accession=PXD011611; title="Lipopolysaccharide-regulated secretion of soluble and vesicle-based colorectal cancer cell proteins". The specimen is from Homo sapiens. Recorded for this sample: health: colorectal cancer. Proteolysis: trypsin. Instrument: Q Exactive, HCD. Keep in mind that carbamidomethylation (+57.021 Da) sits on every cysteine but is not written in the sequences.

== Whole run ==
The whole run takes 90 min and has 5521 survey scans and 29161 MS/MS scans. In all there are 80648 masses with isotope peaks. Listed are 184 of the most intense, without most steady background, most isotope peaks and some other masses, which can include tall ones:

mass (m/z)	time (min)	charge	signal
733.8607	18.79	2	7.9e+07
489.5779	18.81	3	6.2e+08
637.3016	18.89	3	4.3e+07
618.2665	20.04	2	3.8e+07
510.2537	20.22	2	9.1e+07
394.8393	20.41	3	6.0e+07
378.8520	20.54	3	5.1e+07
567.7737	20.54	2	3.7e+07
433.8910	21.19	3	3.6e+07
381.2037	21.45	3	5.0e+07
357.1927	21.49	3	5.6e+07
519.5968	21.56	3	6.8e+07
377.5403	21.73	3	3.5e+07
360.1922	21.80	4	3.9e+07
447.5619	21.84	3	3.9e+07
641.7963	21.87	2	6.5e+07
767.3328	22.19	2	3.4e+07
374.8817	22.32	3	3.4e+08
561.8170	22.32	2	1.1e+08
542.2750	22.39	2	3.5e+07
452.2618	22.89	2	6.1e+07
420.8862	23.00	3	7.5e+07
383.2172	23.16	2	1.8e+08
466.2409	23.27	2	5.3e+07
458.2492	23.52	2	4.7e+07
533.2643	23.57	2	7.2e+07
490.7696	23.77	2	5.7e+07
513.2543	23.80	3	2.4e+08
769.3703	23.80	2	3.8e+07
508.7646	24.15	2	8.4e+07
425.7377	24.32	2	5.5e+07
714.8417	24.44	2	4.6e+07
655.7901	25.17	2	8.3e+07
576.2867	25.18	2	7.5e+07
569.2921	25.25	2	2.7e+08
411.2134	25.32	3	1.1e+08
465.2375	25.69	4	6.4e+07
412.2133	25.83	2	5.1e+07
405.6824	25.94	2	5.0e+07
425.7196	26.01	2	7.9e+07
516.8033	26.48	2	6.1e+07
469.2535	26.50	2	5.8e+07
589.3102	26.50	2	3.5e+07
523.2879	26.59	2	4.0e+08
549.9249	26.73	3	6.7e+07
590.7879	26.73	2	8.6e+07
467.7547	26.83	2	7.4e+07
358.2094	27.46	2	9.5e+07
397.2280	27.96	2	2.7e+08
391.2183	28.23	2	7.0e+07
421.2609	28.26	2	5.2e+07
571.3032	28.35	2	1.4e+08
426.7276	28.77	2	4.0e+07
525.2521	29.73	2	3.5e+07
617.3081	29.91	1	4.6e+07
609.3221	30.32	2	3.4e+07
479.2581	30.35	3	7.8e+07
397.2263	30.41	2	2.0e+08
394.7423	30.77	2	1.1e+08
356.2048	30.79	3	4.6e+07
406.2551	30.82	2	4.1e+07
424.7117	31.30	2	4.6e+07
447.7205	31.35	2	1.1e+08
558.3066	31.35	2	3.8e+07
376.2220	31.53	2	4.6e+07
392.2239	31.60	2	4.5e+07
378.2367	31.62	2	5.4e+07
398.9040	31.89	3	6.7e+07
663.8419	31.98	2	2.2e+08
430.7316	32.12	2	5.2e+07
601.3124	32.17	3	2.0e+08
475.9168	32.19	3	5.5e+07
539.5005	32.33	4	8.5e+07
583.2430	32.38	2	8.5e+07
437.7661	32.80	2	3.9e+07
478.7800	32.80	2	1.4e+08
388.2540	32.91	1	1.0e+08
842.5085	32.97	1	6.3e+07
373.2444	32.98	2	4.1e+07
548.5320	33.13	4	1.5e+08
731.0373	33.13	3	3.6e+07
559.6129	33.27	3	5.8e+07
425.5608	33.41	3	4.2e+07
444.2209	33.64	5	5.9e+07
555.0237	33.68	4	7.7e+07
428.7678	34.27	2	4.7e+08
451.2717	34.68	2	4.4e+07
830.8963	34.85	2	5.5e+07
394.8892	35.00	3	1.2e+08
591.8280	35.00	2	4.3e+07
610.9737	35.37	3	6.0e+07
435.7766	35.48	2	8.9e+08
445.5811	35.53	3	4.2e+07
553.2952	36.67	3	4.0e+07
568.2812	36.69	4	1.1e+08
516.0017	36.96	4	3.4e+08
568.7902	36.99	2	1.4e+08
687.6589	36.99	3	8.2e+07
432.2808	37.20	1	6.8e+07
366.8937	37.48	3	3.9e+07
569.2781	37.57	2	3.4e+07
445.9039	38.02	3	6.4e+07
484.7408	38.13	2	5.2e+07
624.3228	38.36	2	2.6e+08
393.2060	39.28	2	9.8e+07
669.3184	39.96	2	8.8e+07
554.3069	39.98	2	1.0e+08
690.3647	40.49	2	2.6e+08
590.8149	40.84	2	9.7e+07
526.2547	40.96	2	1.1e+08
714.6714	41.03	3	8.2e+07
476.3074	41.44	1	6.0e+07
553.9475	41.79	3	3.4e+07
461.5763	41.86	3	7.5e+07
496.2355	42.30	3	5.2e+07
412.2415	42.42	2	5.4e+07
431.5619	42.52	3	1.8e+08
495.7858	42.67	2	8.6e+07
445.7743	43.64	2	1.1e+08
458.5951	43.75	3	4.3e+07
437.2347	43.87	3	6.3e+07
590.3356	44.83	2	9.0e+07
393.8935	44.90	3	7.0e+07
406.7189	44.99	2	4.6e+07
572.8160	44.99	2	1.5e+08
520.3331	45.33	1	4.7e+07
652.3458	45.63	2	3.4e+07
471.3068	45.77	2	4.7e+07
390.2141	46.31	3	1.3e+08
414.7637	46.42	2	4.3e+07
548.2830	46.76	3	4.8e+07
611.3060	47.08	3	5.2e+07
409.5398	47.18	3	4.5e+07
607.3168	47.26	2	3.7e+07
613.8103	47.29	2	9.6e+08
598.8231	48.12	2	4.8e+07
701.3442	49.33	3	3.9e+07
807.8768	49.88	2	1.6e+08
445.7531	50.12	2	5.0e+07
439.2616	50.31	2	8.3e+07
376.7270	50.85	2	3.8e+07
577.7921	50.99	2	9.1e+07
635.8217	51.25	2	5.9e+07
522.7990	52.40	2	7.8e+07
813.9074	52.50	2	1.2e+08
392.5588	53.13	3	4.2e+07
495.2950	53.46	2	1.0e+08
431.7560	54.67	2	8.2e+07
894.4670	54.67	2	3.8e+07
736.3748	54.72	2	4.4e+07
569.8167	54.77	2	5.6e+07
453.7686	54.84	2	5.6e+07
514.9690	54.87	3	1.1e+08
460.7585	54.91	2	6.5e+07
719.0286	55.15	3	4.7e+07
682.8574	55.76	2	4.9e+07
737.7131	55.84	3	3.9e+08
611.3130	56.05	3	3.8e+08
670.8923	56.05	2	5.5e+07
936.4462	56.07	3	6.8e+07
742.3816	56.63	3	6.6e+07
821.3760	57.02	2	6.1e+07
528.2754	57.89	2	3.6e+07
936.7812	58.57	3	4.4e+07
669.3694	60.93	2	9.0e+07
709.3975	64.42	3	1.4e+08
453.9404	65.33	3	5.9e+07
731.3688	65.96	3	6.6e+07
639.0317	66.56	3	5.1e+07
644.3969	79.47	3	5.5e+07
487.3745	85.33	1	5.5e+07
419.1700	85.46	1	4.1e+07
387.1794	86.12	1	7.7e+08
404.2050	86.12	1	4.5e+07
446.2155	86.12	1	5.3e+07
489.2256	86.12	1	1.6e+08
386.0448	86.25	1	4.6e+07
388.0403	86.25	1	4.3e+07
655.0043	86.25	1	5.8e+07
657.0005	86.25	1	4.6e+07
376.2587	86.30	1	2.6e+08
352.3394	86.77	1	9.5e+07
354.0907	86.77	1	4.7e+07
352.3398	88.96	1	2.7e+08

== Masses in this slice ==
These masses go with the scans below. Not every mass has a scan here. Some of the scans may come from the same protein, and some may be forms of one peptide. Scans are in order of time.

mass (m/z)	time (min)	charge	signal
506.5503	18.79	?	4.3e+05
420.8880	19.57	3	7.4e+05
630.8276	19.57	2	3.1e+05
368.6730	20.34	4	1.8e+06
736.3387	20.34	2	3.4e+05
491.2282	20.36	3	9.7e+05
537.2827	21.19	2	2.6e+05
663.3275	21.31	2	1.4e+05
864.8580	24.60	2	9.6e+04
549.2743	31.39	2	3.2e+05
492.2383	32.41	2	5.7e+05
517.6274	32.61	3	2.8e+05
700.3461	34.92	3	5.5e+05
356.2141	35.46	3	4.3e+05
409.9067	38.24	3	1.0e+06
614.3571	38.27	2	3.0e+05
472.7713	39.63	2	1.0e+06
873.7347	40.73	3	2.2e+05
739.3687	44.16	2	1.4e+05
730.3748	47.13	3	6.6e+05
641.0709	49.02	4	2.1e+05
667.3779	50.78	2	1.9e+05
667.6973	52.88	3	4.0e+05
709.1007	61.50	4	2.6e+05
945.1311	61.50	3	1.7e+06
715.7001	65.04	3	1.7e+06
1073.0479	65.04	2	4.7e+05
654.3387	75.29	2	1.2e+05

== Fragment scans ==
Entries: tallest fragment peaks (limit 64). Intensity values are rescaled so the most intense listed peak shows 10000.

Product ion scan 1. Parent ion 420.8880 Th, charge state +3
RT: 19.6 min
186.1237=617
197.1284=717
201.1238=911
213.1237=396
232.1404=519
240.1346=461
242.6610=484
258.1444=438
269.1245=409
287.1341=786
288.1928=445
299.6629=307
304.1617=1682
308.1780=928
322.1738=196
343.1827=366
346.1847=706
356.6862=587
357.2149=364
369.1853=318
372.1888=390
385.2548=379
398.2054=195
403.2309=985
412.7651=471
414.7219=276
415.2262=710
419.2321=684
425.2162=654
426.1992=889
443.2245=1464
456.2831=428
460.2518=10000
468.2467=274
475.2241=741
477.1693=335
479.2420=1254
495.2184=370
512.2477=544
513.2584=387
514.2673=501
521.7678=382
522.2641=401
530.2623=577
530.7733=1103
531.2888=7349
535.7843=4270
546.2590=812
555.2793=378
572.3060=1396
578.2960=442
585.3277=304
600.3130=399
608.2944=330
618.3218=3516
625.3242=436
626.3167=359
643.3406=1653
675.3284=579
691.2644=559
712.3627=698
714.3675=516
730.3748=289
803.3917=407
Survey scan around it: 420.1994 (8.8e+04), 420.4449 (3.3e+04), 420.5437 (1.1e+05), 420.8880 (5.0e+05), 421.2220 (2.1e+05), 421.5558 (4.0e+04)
Call: SIKENASAGVER - 0.99
Assignments:
| m/z | ion |
|---|---|
| 460.2518 | y4 |
| 531.2888 | y5 |
| 618.3218 | y6 |
| 304.1617 | y2 |
| 643.3406 | b6 |
| 443.2245 | y4-NH3 |
| 572.3060 | b5 |
| 530.7733 | y10²⁺ |
| 403.2309 | y3 |
| 201.1238 | b2 |
| 287.1341 | y2-NH3 |
| 712.3627 | b7-H2O |
| 356.6862 | b7-H2O²⁺ |
| 514.2673 | y5-NH3 |
| 522.2641 | y10-NH3²⁺ |
| 600.3130 | y6-H2O |
| 372.1888 | int(KEN) |
| 521.7678 | y10-H2O²⁺ |
| 555.2793 | b5-NH3 |
| 626.3167 | b6-NH3 |
| 730.3748 | b7 |
| 322.1738 | b6²⁺ |
Looks chimeric with: KEVVEEAENGR [z=3] - y2 232.1404, b2 258.1444, y3 346.1847, b3 357.2149, b4 456.2831, y4 475.2241, b5 585.3277, b6 714.3675

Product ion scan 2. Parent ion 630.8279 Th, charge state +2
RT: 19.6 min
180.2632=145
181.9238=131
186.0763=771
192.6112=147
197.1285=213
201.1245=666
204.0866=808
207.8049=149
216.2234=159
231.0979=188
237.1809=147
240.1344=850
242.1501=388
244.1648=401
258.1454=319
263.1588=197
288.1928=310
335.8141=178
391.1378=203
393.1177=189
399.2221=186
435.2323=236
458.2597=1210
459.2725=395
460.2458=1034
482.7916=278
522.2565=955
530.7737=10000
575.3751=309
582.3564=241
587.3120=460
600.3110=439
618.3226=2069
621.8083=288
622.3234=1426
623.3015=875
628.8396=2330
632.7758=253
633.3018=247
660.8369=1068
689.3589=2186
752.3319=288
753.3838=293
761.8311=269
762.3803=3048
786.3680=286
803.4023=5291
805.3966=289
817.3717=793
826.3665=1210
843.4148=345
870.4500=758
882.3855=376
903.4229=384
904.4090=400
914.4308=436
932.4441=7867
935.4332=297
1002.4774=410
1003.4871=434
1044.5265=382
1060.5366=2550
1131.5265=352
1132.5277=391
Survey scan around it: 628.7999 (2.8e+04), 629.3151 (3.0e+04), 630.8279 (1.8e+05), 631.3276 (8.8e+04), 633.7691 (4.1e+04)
Same neutral mass as scan 1, at another charge and at about the same time. The peaks in common include that scan's b2, y4, y6 and y10²⁺.
Call: SIKENASAGVER - 0.99
Assignments:
| m/z | ion |
|---|---|
| 530.7737 | y10²⁺ |
| 932.4441 | y9 |
| 803.4023 | y8 |
| 1060.5366 | y10 |
| 689.3589 | y7 |
| 618.3226 | y6 |
| 622.3234 | prec-NH3²⁺ |
| 458.2597 | b4 |
| 460.2458 | y4 |
| 522.2565 | y10-NH3²⁺ |
| 240.1344 | int(KE-H2O) |
| 201.1245 | b2 |
| 587.3120 | y11²⁺ |
| 600.3110 | y6-H2O |
| 914.4308 | y9-H2O |
| 258.1454 | int(KE) |
| 786.3680 | y8-NH3 |

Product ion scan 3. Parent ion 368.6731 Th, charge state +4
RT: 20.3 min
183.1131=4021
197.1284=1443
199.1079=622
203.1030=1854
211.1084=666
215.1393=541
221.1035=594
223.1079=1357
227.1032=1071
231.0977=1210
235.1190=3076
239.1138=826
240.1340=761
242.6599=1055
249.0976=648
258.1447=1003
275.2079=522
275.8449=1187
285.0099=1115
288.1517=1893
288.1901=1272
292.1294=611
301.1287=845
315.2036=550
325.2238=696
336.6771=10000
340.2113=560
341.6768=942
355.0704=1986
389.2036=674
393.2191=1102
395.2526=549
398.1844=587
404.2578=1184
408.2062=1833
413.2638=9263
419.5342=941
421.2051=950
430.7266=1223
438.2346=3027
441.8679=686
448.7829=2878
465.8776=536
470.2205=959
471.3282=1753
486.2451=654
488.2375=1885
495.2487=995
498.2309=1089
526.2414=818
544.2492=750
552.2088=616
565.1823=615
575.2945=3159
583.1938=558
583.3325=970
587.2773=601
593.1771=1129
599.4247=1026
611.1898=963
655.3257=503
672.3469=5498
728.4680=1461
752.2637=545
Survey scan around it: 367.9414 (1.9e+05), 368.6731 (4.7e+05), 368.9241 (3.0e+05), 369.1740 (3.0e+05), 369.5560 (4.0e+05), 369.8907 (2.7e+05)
Call: NTHCSSLPHYQK - 0.90
Assignments:
| m/z | ion |
|---|---|
| 336.6771 | y5²⁺ |
| 672.3469 | y5 |
| 575.2945 | y4 |
| 438.2346 | y3 |
| 288.1517 | y4²⁺ |
| 393.2191 | y6²⁺ |
| 258.1447 | y2-NH3 |
| 421.2051 | y3-NH3 |
| 419.5342 | y10³⁺ |
| 526.2414 | int(PHYQ) |
| 211.1084 | y3-NH3²⁺ |
| 398.1844 | int(PHY) |
| 583.1938 | b5-NH3 |
| 655.3257 | y5-NH3 |

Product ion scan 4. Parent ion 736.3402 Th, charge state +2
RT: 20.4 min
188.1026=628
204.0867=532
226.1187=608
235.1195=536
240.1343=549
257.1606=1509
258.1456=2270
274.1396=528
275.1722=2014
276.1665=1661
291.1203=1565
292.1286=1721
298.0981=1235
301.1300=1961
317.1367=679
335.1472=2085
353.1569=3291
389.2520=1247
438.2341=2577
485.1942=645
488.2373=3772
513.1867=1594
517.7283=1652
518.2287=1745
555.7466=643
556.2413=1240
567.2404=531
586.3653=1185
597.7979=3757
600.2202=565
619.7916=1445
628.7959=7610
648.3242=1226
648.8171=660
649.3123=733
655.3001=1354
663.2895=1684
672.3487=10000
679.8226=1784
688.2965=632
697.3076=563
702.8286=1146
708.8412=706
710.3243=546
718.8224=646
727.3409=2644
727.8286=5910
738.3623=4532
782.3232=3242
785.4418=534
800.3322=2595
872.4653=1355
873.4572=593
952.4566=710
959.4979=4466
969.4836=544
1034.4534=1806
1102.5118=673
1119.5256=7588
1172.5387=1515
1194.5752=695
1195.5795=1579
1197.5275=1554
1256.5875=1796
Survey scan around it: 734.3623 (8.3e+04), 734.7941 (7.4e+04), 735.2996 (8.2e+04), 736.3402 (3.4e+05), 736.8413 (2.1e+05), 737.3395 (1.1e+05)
Call: NTHCSSLPHYQK - 0.99
Assignments:
| m/z | ion |
|---|---|
| 672.3487 | y5 |
| 628.7959 | y10²⁺ |
| 1119.5256 | y9 |
| 727.8286 | prec-NH3²⁺ |
| 959.4979 | y8 |
| 353.1569 | b3 |
| 782.3232 | b7-H2O |
| 727.3409 | prec-H2O²⁺ |
| 800.3322 | b7 |
| 438.2341 | y3 |
| 258.1456 | y2-NH3 |
| 335.1472 | b3-H2O |
| 275.1722 | y2 |
| 301.1300 | int(HY) |
| 1034.4534 | b9 |
| 1256.5875 | y10 |
| 518.2287 | b9²⁺ iso1 |
| 292.1286 | int(YQ) |
| 663.2895 | b11²⁺ |
| 517.7283 | b9²⁺ |
| 513.1867 | b4 |
| 257.1606 | y2-H2O |
| 619.7916 | y10-H2O²⁺ |
| 872.4653 | y7 |
| 298.0981 | int(HC) |
| 1102.5118 | y9-NH3 |
| 485.1942 | a4 |
| 188.1026 | a2 |
| 600.2202 | b5 |
| 235.1195 | int(PH) |

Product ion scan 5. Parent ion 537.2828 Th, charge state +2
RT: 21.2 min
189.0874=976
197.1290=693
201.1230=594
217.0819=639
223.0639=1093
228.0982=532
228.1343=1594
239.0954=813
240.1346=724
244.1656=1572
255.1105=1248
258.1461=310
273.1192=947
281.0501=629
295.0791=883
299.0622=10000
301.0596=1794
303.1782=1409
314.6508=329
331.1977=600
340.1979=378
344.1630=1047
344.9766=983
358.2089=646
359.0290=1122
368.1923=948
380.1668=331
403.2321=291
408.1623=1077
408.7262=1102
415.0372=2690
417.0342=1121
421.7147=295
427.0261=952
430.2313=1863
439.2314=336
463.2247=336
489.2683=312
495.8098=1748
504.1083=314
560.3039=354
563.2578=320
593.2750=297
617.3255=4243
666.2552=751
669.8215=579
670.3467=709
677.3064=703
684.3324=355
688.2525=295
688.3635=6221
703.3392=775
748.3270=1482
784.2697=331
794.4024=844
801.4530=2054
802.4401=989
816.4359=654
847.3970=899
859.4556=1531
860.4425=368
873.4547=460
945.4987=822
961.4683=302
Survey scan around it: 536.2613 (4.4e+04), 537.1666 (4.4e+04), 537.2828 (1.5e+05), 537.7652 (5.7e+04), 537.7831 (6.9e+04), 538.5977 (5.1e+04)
Call: GAGSIAGASASPK - 0.99
Assignments:
| m/z | ion |
|---|---|
| 688.3635 | y8 |
| 617.3255 | y7 |
| 801.4530 | y9 |
| 244.1656 | y2 |
| 255.1105 | b4-H2O |
| 368.1923 | b5-H2O |
| 273.1192 | b4 |
| 945.4987 | y11 |
| 240.1346 | int(GSI-H2O) |
| 670.3467 | y8-H2O |
| 331.1977 | y3 |
| 560.3039 | y6 |
| 439.2314 | b6-H2O |
| 489.2683 | y5 |
| 258.1461 | int(GSI) |

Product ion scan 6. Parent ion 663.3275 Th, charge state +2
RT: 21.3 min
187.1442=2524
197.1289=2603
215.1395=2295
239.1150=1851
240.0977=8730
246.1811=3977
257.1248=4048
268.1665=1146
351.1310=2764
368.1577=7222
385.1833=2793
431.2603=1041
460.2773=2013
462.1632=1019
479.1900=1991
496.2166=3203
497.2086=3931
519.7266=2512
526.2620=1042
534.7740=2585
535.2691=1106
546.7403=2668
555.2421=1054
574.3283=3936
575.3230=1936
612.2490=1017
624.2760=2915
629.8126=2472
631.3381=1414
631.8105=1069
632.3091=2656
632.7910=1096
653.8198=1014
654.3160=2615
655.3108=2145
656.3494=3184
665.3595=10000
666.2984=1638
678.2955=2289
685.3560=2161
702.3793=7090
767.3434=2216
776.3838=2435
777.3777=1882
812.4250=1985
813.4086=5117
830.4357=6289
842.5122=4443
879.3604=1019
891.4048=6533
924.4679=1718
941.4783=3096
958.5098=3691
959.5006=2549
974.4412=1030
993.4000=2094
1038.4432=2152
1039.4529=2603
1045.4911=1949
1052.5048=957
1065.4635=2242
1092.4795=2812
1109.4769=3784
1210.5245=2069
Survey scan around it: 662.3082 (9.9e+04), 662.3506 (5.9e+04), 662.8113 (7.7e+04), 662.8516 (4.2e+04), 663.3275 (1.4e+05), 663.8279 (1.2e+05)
Call: [Gln->pyro-Glu]-QQQQQQNDVVK - 0.99
Assignments:
| m/z | ion |
|---|---|
| 240.0977 | b2 |
| 368.1577 | b3 |
| 702.3793 | y6 |
| 830.4357 | y7 |
| 813.4086 | y7-NH3 |
| 257.1248 | int(QQ) |
| 246.1811 | y2 |
| 574.3283 | y5 |
| 958.5098 | y8 |
| 496.2166 | b4 |
| 941.4783 | y8-NH3 |
| 624.2760 | b5 |
| 385.1833 | int(QQQ) |
| 351.1310 | b3-NH3 |
| 654.3160 | prec-H2O²⁺ |
| 534.7740 | y9-H2O²⁺ |
| 685.3560 | y6-NH3 |
| 460.2773 | y4 |
| 479.1900 | b4-NH3 |
| 812.4250 | y7-H2O |
| 535.2691 | y9-NH3²⁺ |
Looks chimeric with: ITAM[Oxidation]DTEDQGVK [z=2] - b2 215.1395, y4 431.2603, y7 776.3838, y8 891.4048, y9 1038.4432, y10 1109.4769, y11 1210.5245

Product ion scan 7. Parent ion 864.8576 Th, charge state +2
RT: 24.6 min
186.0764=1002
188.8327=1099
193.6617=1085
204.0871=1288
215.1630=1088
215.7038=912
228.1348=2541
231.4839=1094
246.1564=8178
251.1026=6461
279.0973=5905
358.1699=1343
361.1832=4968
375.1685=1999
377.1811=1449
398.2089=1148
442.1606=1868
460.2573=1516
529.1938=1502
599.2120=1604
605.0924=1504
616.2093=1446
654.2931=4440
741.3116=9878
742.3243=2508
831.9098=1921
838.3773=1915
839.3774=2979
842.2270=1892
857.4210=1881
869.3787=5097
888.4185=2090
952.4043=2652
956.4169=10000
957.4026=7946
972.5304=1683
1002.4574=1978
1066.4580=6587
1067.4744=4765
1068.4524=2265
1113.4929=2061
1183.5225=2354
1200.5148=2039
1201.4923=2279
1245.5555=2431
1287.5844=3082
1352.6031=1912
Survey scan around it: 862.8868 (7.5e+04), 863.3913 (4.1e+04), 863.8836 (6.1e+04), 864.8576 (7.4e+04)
Call: DYYSSR[Deamidated]SQSGGYSDR - 0.99
Assignments:
| m/z | ion |
|---|---|
| 956.4169 | y9 |
| 741.3116 | y7 |
| 251.1026 | a2 |
| 279.0973 | b2 |
| 869.3787 | y8 |
| 654.2931 | y6 |
| 1113.4929 | y10 |
| 1200.5148 | y11 |
| 442.1606 | b3 |
| 529.1938 | b4 |
| 377.1811 | y3 |

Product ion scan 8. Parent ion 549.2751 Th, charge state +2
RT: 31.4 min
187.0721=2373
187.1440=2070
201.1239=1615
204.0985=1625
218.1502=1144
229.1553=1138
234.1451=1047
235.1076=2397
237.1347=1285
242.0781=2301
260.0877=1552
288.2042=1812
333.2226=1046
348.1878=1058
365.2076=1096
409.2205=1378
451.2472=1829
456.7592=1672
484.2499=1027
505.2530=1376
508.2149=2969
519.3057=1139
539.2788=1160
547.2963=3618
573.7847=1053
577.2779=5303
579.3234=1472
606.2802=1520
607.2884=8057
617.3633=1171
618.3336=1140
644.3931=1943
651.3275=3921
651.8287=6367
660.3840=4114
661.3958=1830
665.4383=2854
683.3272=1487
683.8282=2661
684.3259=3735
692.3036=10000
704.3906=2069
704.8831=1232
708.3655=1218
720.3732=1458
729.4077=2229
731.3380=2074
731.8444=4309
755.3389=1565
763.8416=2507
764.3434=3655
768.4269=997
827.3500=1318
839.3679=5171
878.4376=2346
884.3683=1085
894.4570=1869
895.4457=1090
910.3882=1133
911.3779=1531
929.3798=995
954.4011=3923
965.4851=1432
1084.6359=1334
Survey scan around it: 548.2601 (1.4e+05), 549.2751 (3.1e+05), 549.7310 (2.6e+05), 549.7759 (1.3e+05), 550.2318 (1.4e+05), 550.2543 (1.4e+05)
Call: HVGPGVLSM[Oxidation]AN - 0.75
Assignments:
| m/z | ion |
|---|---|
| 660.3840 | b7 |
| 547.2963 | b6 |
| 187.0721 | y2-NH3 |
| 729.4077 | b8-H2O |
| 894.4570 | b9 |
| 204.0985 | y2 |
| 965.4851 | b10 |
| 237.1347 | b2 |
| 519.3057 | a6 |
| 365.2076 | b8-H2O²⁺ |

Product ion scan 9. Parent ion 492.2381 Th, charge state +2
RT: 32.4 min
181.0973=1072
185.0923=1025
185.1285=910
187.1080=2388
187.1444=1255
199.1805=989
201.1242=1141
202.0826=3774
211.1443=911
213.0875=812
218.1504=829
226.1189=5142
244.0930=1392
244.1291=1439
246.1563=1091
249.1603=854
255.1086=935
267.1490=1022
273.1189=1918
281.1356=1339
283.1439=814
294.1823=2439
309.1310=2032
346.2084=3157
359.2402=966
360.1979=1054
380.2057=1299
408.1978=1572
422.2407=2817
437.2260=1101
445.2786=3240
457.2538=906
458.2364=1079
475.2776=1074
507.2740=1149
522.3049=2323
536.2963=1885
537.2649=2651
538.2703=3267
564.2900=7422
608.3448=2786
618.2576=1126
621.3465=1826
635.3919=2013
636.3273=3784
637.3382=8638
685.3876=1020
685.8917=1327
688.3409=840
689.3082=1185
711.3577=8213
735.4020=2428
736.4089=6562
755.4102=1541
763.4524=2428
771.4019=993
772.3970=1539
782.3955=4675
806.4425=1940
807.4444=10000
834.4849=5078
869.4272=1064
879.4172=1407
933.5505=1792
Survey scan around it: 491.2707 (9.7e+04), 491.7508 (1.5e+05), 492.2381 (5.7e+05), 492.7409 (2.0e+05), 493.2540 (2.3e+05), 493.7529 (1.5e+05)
Call: NSAFGFQGR - 0.99
Assignments:
| m/z | ion |
|---|---|
| 711.3577 | y6 |
| 564.2900 | y5 |
| 782.3955 | y7 |
| 202.0826 | b2 |
| 273.1189 | b3 |
| 869.4272 | y8 |
| 360.1979 | y3 |
| 255.1086 | b3-H2O |

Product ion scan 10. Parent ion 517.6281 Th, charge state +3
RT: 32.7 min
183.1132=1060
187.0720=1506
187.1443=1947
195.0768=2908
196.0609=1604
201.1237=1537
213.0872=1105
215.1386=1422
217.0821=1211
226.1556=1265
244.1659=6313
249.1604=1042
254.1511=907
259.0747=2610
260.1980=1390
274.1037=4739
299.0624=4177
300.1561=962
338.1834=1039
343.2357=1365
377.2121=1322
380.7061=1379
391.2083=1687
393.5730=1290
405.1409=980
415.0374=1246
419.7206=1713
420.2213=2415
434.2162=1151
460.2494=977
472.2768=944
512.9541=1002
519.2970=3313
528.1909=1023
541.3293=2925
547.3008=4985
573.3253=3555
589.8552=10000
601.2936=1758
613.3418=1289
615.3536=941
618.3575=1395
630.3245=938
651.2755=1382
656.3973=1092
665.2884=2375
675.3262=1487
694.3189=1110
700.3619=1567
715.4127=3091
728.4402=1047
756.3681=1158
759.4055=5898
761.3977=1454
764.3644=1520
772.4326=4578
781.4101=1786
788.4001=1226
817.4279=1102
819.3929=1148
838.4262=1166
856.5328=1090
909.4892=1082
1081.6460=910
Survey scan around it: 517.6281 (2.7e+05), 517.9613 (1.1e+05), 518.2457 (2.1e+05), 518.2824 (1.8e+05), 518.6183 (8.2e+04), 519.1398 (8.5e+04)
Call: SGEVPPQKLQALQR - 0.90
Assignments:
| m/z | ion |
|---|---|
| 589.8552 | y10²⁺ |
| 274.1037 | b3 |
| 541.3293 | y9²⁺ |
| 856.5328 | y7 |
| 728.4402 | y6 |
| 460.2494 | b9-NH3²⁺ |
| 615.3536 | y5 |
| 1081.6460 | y9 |
Looks chimeric with: EM[Oxidation]WTEVPK [z=2] - y2 244.1659, y3 343.2357, y4 472.2768, y5 573.3253, y6 759.4055

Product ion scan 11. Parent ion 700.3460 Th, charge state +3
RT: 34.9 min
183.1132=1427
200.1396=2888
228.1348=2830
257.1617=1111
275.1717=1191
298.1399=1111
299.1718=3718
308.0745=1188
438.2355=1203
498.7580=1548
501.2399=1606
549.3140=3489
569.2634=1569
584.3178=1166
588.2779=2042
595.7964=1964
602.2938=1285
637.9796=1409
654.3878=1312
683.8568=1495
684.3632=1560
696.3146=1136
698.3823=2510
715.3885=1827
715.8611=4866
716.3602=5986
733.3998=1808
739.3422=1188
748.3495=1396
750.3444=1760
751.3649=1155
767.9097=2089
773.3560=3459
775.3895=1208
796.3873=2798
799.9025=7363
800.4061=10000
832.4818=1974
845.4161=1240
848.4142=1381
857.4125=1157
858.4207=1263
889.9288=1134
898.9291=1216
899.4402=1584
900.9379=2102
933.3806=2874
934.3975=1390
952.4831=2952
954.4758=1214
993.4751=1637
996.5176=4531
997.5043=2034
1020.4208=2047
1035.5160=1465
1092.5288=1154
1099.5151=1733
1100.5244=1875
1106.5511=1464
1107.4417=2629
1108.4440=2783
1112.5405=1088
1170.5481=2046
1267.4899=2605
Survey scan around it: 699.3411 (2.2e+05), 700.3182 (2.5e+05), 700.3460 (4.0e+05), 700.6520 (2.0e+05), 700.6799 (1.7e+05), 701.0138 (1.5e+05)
Call: none found

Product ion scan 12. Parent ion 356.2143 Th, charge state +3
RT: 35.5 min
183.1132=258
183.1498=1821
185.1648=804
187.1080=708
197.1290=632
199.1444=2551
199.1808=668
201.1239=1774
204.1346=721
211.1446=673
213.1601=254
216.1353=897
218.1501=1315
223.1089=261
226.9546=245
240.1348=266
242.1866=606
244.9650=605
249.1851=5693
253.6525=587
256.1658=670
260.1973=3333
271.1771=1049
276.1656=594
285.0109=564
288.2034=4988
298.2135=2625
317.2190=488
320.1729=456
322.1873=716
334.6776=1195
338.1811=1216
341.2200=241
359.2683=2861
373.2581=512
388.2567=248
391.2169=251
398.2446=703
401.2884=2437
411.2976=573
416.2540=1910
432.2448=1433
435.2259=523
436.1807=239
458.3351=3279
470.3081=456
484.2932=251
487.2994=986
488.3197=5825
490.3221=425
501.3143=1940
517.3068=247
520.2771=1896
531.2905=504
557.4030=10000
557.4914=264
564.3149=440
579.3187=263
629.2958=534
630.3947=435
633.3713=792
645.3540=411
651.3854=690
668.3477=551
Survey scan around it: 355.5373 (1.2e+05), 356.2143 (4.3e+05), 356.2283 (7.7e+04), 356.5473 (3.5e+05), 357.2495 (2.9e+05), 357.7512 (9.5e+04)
Call: SKTVYSILR - 0.99
Assignments:
| m/z | ion |
|---|---|
| 488.3197 | y4 |
| 288.2034 | y2 |
| 401.2884 | y3 |
| 416.2540 | b4 |
| 271.1771 | y2-NH3 |
| 216.1353 | b2 |
| 633.3713 | y5-H2O |
| 398.2446 | b4-H2O |
| 651.3854 | y5 |
| 470.3081 | y4-H2O |
| 579.3187 | b5 |
| 388.2567 | a4 |

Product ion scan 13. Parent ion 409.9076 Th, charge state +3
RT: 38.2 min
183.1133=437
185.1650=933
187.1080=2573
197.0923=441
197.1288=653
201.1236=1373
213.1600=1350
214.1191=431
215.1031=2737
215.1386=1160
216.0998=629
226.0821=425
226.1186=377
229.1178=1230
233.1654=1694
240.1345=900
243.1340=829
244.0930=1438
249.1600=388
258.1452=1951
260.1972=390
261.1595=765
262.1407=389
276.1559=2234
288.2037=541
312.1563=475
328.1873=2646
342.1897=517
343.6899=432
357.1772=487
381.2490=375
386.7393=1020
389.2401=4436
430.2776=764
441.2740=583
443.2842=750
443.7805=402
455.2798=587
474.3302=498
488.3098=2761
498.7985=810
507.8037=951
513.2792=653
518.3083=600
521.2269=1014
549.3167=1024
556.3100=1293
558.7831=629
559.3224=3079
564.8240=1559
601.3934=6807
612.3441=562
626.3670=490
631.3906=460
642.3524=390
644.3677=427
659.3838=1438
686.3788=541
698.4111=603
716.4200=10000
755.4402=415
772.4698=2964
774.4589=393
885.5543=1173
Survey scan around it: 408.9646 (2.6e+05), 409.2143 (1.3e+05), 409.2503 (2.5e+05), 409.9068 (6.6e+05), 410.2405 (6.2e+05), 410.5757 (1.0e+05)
Call: VNEILNRLEK - 0.99
Assignments:
| m/z | ion |
|---|---|
| 389.2401 | y3 |
| 772.4698 | y6 |
| 276.1559 | y2 |
| 258.1452 | y2-H2O |
| 564.8240 | y9²⁺ |
| 659.3838 | y5 |
| 556.3100 | y9-NH3²⁺ |
| 885.5543 | y7 |
| 386.7393 | y6²⁺ |
| 507.8037 | y8²⁺ |
| 498.7985 | y8-H2O²⁺ |
| 443.2842 | y7²⁺ |
| 513.2792 | int(NRLE) |
| 357.1772 | int(NEI) |
| 197.0923 | b2-NH3 |
| 214.1191 | b2 |
| 755.4402 | y6-NH3 |
| 642.3524 | y5-NH3 |

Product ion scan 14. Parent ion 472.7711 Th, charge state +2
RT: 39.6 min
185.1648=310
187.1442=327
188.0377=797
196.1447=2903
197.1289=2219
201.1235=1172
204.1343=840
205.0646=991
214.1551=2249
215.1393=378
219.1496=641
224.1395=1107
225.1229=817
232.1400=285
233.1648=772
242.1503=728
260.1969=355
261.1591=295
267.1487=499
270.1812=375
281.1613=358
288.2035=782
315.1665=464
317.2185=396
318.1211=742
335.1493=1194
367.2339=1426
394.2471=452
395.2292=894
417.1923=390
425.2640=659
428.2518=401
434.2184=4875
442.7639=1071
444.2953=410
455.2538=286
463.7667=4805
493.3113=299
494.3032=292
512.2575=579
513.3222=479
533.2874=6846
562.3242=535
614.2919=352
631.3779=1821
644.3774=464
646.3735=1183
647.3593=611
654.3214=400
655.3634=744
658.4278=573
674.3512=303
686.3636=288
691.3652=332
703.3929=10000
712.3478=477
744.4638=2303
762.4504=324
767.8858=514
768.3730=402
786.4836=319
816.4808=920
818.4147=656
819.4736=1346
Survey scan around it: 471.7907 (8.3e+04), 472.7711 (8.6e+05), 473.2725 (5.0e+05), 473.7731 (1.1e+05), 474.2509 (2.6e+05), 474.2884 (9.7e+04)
Call: QLGLVVCR - 0.99
Assignments:
| m/z | ion |
|---|---|
| 703.3929 | y6 |
| 533.2874 | y4 |
| 434.2184 | y3 |
| 463.7667 | prec-H2O²⁺ |
| 214.1551 | a2 |
| 335.1493 | y2 |
| 646.3735 | y5 |
| 224.1395 | b2-H2O |
| 816.4808 | y7 |
| 395.2292 | b4-NH3 |
| 225.1229 | b2-NH3 |
| 318.1211 | y2-NH3 |
| 242.1503 | b2 |
| 267.1487 | y4²⁺ |
| 394.2471 | b4-H2O |
| 417.1923 | y3-NH3 |
| 270.1812 | int(GLV) |
| 281.1613 | b3-H2O |
| 493.3113 | b5-H2O |
| 494.3032 | b5-NH3 |
| 686.3636 | y6-NH3 |

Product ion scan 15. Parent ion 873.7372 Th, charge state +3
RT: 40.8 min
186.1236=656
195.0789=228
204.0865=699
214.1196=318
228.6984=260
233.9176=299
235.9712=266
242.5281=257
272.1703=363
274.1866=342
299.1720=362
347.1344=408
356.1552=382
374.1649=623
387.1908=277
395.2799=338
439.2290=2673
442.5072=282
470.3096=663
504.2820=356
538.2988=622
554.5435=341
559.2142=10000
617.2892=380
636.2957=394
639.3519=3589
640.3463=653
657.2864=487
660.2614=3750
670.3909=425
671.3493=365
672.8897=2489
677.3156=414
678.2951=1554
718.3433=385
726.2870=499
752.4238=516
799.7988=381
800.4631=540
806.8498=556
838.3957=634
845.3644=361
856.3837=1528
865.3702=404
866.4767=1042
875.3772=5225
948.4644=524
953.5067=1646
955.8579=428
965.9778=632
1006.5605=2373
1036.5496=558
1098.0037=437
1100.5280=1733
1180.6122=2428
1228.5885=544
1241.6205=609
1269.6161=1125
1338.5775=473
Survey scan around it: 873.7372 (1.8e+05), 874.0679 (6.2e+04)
Call: GKLIEAEDNM[Oxidation]NCQM[Oxidation]SNITVTYR - 0.90
Assignments:
| m/z | ion |
|---|---|
| 639.3519 | y5 |
| 439.2290 | y3 |
| 1100.5280 | y9 |
| 953.5067 | y8 |
| 866.4767 | y7 |
| 186.1236 | b2 |
| 538.2988 | y4 |
| 1228.5885 | y10 |
| 752.4238 | y6 |

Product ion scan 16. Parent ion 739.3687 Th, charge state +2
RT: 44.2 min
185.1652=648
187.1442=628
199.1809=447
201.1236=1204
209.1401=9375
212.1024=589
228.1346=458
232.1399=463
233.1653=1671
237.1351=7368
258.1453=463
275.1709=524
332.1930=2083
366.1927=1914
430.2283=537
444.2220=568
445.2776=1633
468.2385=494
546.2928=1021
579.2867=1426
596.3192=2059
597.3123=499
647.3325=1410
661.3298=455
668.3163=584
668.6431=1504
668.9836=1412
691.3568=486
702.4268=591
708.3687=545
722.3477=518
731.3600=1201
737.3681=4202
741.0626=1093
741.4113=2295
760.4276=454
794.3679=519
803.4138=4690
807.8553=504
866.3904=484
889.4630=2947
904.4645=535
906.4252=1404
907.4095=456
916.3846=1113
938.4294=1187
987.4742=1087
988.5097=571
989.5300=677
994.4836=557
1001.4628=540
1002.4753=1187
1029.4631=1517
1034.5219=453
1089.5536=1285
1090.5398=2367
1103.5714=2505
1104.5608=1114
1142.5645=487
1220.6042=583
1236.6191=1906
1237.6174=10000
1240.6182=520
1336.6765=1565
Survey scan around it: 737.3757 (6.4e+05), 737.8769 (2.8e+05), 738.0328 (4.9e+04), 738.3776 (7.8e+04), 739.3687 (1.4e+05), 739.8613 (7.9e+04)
Call: VAGM[Oxidation]DVELTVEE[Methyl]R - 0.20 / VAGM[Oxidation]DVELTVE[Methyl]ER - 0.20
Assignments for the first candidate:
| m/z | ion |
|---|---|
| 889.4630 | y7 |
| 1103.5714 | y9 |
| 647.3325 | y5 |
| 546.2928 | y4 |
| 1142.5645 | b11-H2O |
| 228.1346 | b3 |
| 760.4276 | y6 |

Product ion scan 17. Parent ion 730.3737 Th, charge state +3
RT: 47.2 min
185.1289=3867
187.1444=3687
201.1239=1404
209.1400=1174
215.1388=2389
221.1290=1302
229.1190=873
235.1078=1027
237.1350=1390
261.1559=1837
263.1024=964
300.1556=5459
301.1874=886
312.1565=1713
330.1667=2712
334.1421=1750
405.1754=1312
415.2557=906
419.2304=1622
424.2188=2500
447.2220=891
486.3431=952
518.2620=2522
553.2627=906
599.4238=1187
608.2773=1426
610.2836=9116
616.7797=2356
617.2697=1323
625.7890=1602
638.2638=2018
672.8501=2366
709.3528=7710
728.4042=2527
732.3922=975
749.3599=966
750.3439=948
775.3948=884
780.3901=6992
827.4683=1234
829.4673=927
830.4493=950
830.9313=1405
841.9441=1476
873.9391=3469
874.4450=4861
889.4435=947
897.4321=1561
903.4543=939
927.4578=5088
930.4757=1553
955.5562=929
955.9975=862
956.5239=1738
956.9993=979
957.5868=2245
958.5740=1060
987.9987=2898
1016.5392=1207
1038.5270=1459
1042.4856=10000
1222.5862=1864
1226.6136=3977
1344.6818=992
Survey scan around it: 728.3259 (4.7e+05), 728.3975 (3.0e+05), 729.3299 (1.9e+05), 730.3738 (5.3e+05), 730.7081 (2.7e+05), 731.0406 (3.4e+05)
Call: LTDISVTDPEKYPHM[Oxidation]LSVK - 0.40
Assignments:
| m/z | ion |
|---|---|
| 874.4450 | y15²⁺ iso1 |
| 187.1444 | a2 |
| 873.9391 | y15²⁺ |
| 987.9987 | y17²⁺ |
| 330.1667 | b3 |
| 215.1388 | b2 |
| 672.8501 | y11²⁺ |
| 312.1565 | b3-H2O |
| 930.4757 | y16²⁺ |
| 841.9441 | y15-CH4SO²⁺ |
| 1038.5270 | y18²⁺ |
| 1344.6818 | y11 |
| 955.9975 | y17-CH4SO²⁺ |

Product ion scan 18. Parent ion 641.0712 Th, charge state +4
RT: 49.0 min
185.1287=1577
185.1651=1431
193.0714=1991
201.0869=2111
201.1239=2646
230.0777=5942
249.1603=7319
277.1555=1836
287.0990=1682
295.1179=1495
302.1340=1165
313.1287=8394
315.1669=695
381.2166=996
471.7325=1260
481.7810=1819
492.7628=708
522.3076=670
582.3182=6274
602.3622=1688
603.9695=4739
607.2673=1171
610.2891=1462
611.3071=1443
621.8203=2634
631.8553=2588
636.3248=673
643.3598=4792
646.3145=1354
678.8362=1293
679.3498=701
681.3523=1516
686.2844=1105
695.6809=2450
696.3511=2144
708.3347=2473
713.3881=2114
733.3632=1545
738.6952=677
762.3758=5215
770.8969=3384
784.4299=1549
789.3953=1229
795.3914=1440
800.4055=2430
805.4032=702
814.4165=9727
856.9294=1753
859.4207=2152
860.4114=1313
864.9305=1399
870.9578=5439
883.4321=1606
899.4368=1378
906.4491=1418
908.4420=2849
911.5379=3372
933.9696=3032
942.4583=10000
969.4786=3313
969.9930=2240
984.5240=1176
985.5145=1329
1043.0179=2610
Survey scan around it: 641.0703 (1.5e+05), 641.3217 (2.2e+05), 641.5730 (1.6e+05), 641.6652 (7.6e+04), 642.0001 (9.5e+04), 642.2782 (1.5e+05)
Call: YLAEFATGNDRKEAAEN[Deamidated]SLVAYK - 0.15 / YLAEFATGN[Deamidated]DRKEAAENSLVAYK - 0.10 / YLAEFATGNDR[Deamidated]KEAAENSLVAYK - 0.10
Assignments for the first candidate:
| m/z | ion |
|---|---|
| 249.1603 | a2 |
| 762.3758 | y21³⁺ |
| 969.4786 | y18²⁺ |
| 933.9696 | y17²⁺ |
| 1043.0179 | y19²⁺ |
| 695.6809 | y19³⁺ |
| 277.1555 | b2 |
| 883.4321 | y16²⁺ |
| 906.4491 | y8-H2O |
| 789.3953 | y14-NH3²⁺ |
| 381.2166 | y3 |
| 738.6952 | y20³⁺ |

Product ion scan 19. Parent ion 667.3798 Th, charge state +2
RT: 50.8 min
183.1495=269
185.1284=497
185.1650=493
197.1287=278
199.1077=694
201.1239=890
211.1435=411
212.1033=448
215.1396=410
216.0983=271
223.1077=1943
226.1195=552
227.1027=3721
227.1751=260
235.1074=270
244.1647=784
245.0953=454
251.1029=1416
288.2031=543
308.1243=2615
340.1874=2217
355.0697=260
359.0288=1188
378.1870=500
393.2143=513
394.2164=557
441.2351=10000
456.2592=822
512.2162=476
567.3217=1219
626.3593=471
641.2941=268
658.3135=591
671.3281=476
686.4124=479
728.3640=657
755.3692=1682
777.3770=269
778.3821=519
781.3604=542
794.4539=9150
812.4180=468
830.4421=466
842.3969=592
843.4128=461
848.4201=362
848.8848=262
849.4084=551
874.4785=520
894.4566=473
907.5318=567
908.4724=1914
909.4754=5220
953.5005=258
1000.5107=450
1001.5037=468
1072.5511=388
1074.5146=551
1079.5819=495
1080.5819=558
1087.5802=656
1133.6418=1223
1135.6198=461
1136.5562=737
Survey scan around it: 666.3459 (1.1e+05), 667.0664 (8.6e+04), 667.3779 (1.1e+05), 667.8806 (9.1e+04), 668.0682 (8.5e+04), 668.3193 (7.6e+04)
Call: VTPEIPAGLPSPR - 0.90
Assignments:
| m/z | ion |
|---|---|
| 441.2351 | int(TPEI) |
| 794.4539 | y8 |
| 340.1874 | int(PEI) |
| 1133.6418 | y11 |
| 567.3217 | y11²⁺ |
| 201.1239 | b2 |
| 456.2592 | y4 |
| 907.5318 | y9 |
| 226.1195 | int(PAG) |
| 626.3593 | y6 |

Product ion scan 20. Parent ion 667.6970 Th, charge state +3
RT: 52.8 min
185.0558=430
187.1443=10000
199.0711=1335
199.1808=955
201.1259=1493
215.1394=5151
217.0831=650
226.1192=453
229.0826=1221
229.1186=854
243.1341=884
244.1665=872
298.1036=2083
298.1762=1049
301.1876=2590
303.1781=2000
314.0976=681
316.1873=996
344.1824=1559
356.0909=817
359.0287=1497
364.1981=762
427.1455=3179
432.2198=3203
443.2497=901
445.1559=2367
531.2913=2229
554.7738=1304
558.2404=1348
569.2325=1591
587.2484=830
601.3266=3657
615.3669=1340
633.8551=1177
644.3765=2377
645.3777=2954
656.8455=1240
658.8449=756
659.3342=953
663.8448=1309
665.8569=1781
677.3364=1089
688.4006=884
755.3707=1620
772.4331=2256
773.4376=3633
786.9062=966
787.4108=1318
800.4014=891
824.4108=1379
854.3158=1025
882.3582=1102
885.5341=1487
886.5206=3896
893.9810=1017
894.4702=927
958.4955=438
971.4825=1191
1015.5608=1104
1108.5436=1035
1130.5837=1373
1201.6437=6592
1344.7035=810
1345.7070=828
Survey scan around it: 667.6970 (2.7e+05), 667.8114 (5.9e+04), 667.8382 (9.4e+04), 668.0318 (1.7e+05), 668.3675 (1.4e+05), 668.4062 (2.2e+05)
Call: TITLEVE[Methyl]PSDTIENVKAK - 0.30 / TITLE[Methyl]VEPSDTIENVKAK - 0.10
Assignments for the first candidate:
| m/z | ion |
|---|---|
| 187.1443 | a2 |
| 1201.6437 | y11 |
| 215.1394 | b2 |
| 601.3266 | y11²⁺ |
| 344.1824 | int(TLE) |
| 201.1259 | y2-NH3 |
| 787.4108 | y14²⁺ iso1 |
| 663.8448 | y12-H2O²⁺ |
| 298.1762 | b3-H2O |
| 893.9810 | y16²⁺ |
| 316.1873 | b3 |
| 786.9062 | y14²⁺ |
| 443.2497 | int(TLEV) |
| 688.4006 | y6 |
| 1345.7070 | y12 iso1 |
| 1344.7035 | y12 |

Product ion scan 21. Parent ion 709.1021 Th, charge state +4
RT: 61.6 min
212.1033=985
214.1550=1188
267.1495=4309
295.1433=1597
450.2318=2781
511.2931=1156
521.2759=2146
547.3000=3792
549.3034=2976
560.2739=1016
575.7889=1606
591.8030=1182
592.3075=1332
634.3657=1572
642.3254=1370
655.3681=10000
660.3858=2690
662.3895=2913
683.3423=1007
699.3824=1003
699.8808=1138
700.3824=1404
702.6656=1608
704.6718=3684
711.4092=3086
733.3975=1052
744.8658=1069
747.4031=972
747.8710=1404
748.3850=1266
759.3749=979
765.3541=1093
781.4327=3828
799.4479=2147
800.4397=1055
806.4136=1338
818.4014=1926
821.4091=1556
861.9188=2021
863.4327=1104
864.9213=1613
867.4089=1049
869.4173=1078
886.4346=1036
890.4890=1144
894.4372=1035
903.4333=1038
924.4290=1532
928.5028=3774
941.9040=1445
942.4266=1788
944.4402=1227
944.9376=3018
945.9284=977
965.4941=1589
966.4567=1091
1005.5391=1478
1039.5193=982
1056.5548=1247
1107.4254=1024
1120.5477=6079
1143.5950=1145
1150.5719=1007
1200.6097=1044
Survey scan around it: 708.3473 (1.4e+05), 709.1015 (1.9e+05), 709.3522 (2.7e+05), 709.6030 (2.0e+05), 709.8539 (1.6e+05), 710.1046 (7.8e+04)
Call: HVGPGVLSM[Oxidation]ANAGPNTNGSQFFICTIK - 0.99
Assignments:
| m/z | ion |
|---|---|
| 781.4327 | y6 |
| 547.3000 | b6 |
| 928.5028 | y7 |
| 944.9376 | b20-NH3²⁺ |
| 660.3858 | b7 |
| 521.2759 | y4 |
| 575.7889 | b12²⁺ |
| 965.4941 | b10 |
| 634.3657 | y5 |
| 592.3075 | y10-H2O²⁺ iso1 |
| 1056.5548 | y8 |
| 944.4402 | b20-H2O²⁺ |
| 591.8030 | y10-H2O²⁺ |
| 1143.5950 | y9 |
| 869.4173 | y16-NH3²⁺ |
| 1200.6097 | y10 |
| 894.4372 | b9 |
| 1150.5719 | b12 |
| 212.1033 | int(GPG) |
| 1039.5193 | y8-NH3 |
| 747.4031 | b8 |

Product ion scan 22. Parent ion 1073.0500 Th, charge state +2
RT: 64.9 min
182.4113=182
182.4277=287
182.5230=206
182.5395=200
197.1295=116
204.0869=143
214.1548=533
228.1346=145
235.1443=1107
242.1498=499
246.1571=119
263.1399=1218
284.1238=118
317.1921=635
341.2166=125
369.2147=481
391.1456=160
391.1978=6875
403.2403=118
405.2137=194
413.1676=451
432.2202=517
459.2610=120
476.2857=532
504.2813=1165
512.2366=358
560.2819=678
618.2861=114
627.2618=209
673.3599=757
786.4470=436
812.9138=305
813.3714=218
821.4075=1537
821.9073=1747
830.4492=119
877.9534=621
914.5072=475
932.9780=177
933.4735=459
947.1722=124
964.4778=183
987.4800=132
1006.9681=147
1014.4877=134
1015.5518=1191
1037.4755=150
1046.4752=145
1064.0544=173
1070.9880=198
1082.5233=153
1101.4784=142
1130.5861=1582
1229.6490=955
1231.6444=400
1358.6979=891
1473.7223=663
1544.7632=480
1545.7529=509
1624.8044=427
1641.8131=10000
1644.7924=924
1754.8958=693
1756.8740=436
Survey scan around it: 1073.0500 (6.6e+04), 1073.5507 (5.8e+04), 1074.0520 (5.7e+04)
Call: YVQLPADEVDTQLLQDAAR - 0.99
Assignments:
| m/z | ion |
|---|---|
| 1641.8131 | y15 |
| 391.1978 | b3 |
| 821.9073 | y15²⁺ iso1 |
| 1130.5861 | y10 |
| 821.4075 | y15²⁺ |
| 263.1399 | b2 |
| 1015.5518 | y9 |
| 504.2813 | b4 |
| 235.1443 | a2 |
| 1229.6490 | y11 |
| 1358.6979 | y12 |
| 673.3599 | y6 |
| 1754.8958 | y16 |
| 560.2819 | y5 |
| 1473.7223 | y13 |
| 317.1921 | y3 |
| 877.9534 | y16²⁺ |
| 214.1548 | int(QL-CO) |
| 476.2857 | a4 |
| 432.2202 | y4 |
| 242.1498 | int(QL) |
| 1544.7632 | y14 |
| 914.5072 | y8 |
| 933.4735 | y17-NH3²⁺ |
| 413.1676 | int(PADE) |
| 786.4470 | y7 |
| 1624.8044 | y15-NH3 |
| 512.2366 | int(PADEV) |
| 627.2618 | int(PADEVD) |
| 932.9780 | y17-H2O²⁺ |
| 1064.0544 | prec-H2O²⁺ |
| 228.1346 | int(VQ) |
| 341.2166 | int(VQL) |
| 246.1571 | y2 |
| 284.1238 | int(PAD) |

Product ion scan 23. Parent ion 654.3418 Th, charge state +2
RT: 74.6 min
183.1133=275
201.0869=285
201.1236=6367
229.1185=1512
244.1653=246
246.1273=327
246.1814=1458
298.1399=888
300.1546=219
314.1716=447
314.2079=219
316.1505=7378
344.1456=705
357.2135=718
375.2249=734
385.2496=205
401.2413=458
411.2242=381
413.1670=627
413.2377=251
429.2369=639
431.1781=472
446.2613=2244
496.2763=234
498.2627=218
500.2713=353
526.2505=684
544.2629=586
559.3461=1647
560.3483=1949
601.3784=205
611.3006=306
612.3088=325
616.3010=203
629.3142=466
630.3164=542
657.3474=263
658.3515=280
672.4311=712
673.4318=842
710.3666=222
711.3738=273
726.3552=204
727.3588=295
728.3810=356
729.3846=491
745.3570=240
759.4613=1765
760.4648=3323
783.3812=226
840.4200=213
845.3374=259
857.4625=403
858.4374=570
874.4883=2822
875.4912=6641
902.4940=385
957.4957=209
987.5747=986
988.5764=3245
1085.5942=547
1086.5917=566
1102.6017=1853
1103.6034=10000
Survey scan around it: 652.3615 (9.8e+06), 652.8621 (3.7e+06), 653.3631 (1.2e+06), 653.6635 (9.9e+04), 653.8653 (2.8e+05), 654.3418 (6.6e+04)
Call: no peptide assigned

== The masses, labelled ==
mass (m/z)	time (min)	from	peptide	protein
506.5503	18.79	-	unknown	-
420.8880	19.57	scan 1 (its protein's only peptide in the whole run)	SIKENASAGVER	RAB13 (rests on one peptide)
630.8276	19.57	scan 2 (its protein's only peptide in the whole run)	SIKENASAGVER	RAB13 (rests on one peptide)
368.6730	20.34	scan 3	NTHCSSLPHYQK	MATR3
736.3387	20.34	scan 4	NTHCSSLPHYQK	MATR3
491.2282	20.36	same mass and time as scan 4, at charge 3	NTHCSSLPHYQK	MATR3
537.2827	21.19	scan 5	GAGSIAGASASPK	DSP
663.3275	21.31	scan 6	[Gln->pyro-Glu]-QQQQQQNDVVK	RAB35
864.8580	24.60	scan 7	DYYSSR[Deamidated]SQSGGYSDR	CIRBP
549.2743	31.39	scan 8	HVGPGVLSM[Oxidation]AN (uncertain)	PPIF, if the peptide is right
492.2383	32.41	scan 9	NSAFGFQGR	TNFSF9
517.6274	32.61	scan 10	SGEVPPQKLQALQR	LIN7C
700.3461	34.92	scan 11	unknown	-
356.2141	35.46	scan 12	SKTVYSILR	EIF2S1
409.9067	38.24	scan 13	VNEILNRLEK	CCDC25
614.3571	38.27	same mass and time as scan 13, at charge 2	VNEILNRLEK	CCDC25
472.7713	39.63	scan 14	QLGLVVCR	LSM7
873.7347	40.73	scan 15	GKLIEAEDNM[Oxidation]NCQM[Oxidation]SNITVTYR	SNRPD3
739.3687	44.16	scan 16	VAGM[Oxidation]DVELTVEE[Methyl]R (only a guess)	YWHAE, if the peptide is right
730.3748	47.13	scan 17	LTDISVTDPEKYPHM[Oxidation]LSVK (only a guess)	LSM2, if the peptide is right
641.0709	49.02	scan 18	YLAEFATGNDRKEAAEN[Deamidated]SLVAYK (only a guess)	YWHAE, if the peptide is right
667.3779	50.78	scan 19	VTPEIPAGLPSPR	TNFSF9
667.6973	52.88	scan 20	TITLEVE[Methyl]PSDTIENVKAK (only a guess)	RPS27A (or a close relative), if the peptide is right
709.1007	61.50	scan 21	HVGPGVLSM[Oxidation]ANAGPNTNGSQFFICTIK	PPIF
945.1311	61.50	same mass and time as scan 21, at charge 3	HVGPGVLSM[Oxidation]ANAGPNTNGSQFFICTIK	PPIF
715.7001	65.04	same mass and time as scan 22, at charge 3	YVQLPADEVDTQLLQDAAR	LSM2
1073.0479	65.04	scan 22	YVQLPADEVDTQLLQDAAR	LSM2
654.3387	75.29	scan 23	unknown	-

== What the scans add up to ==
- Scans 9 and 19: 2 peptides of Tumor necrosis factor ligand superfamily member 9 (TNFSF9, P41273). These scans cover residues 194-202 and 240-252 of its 254 residues.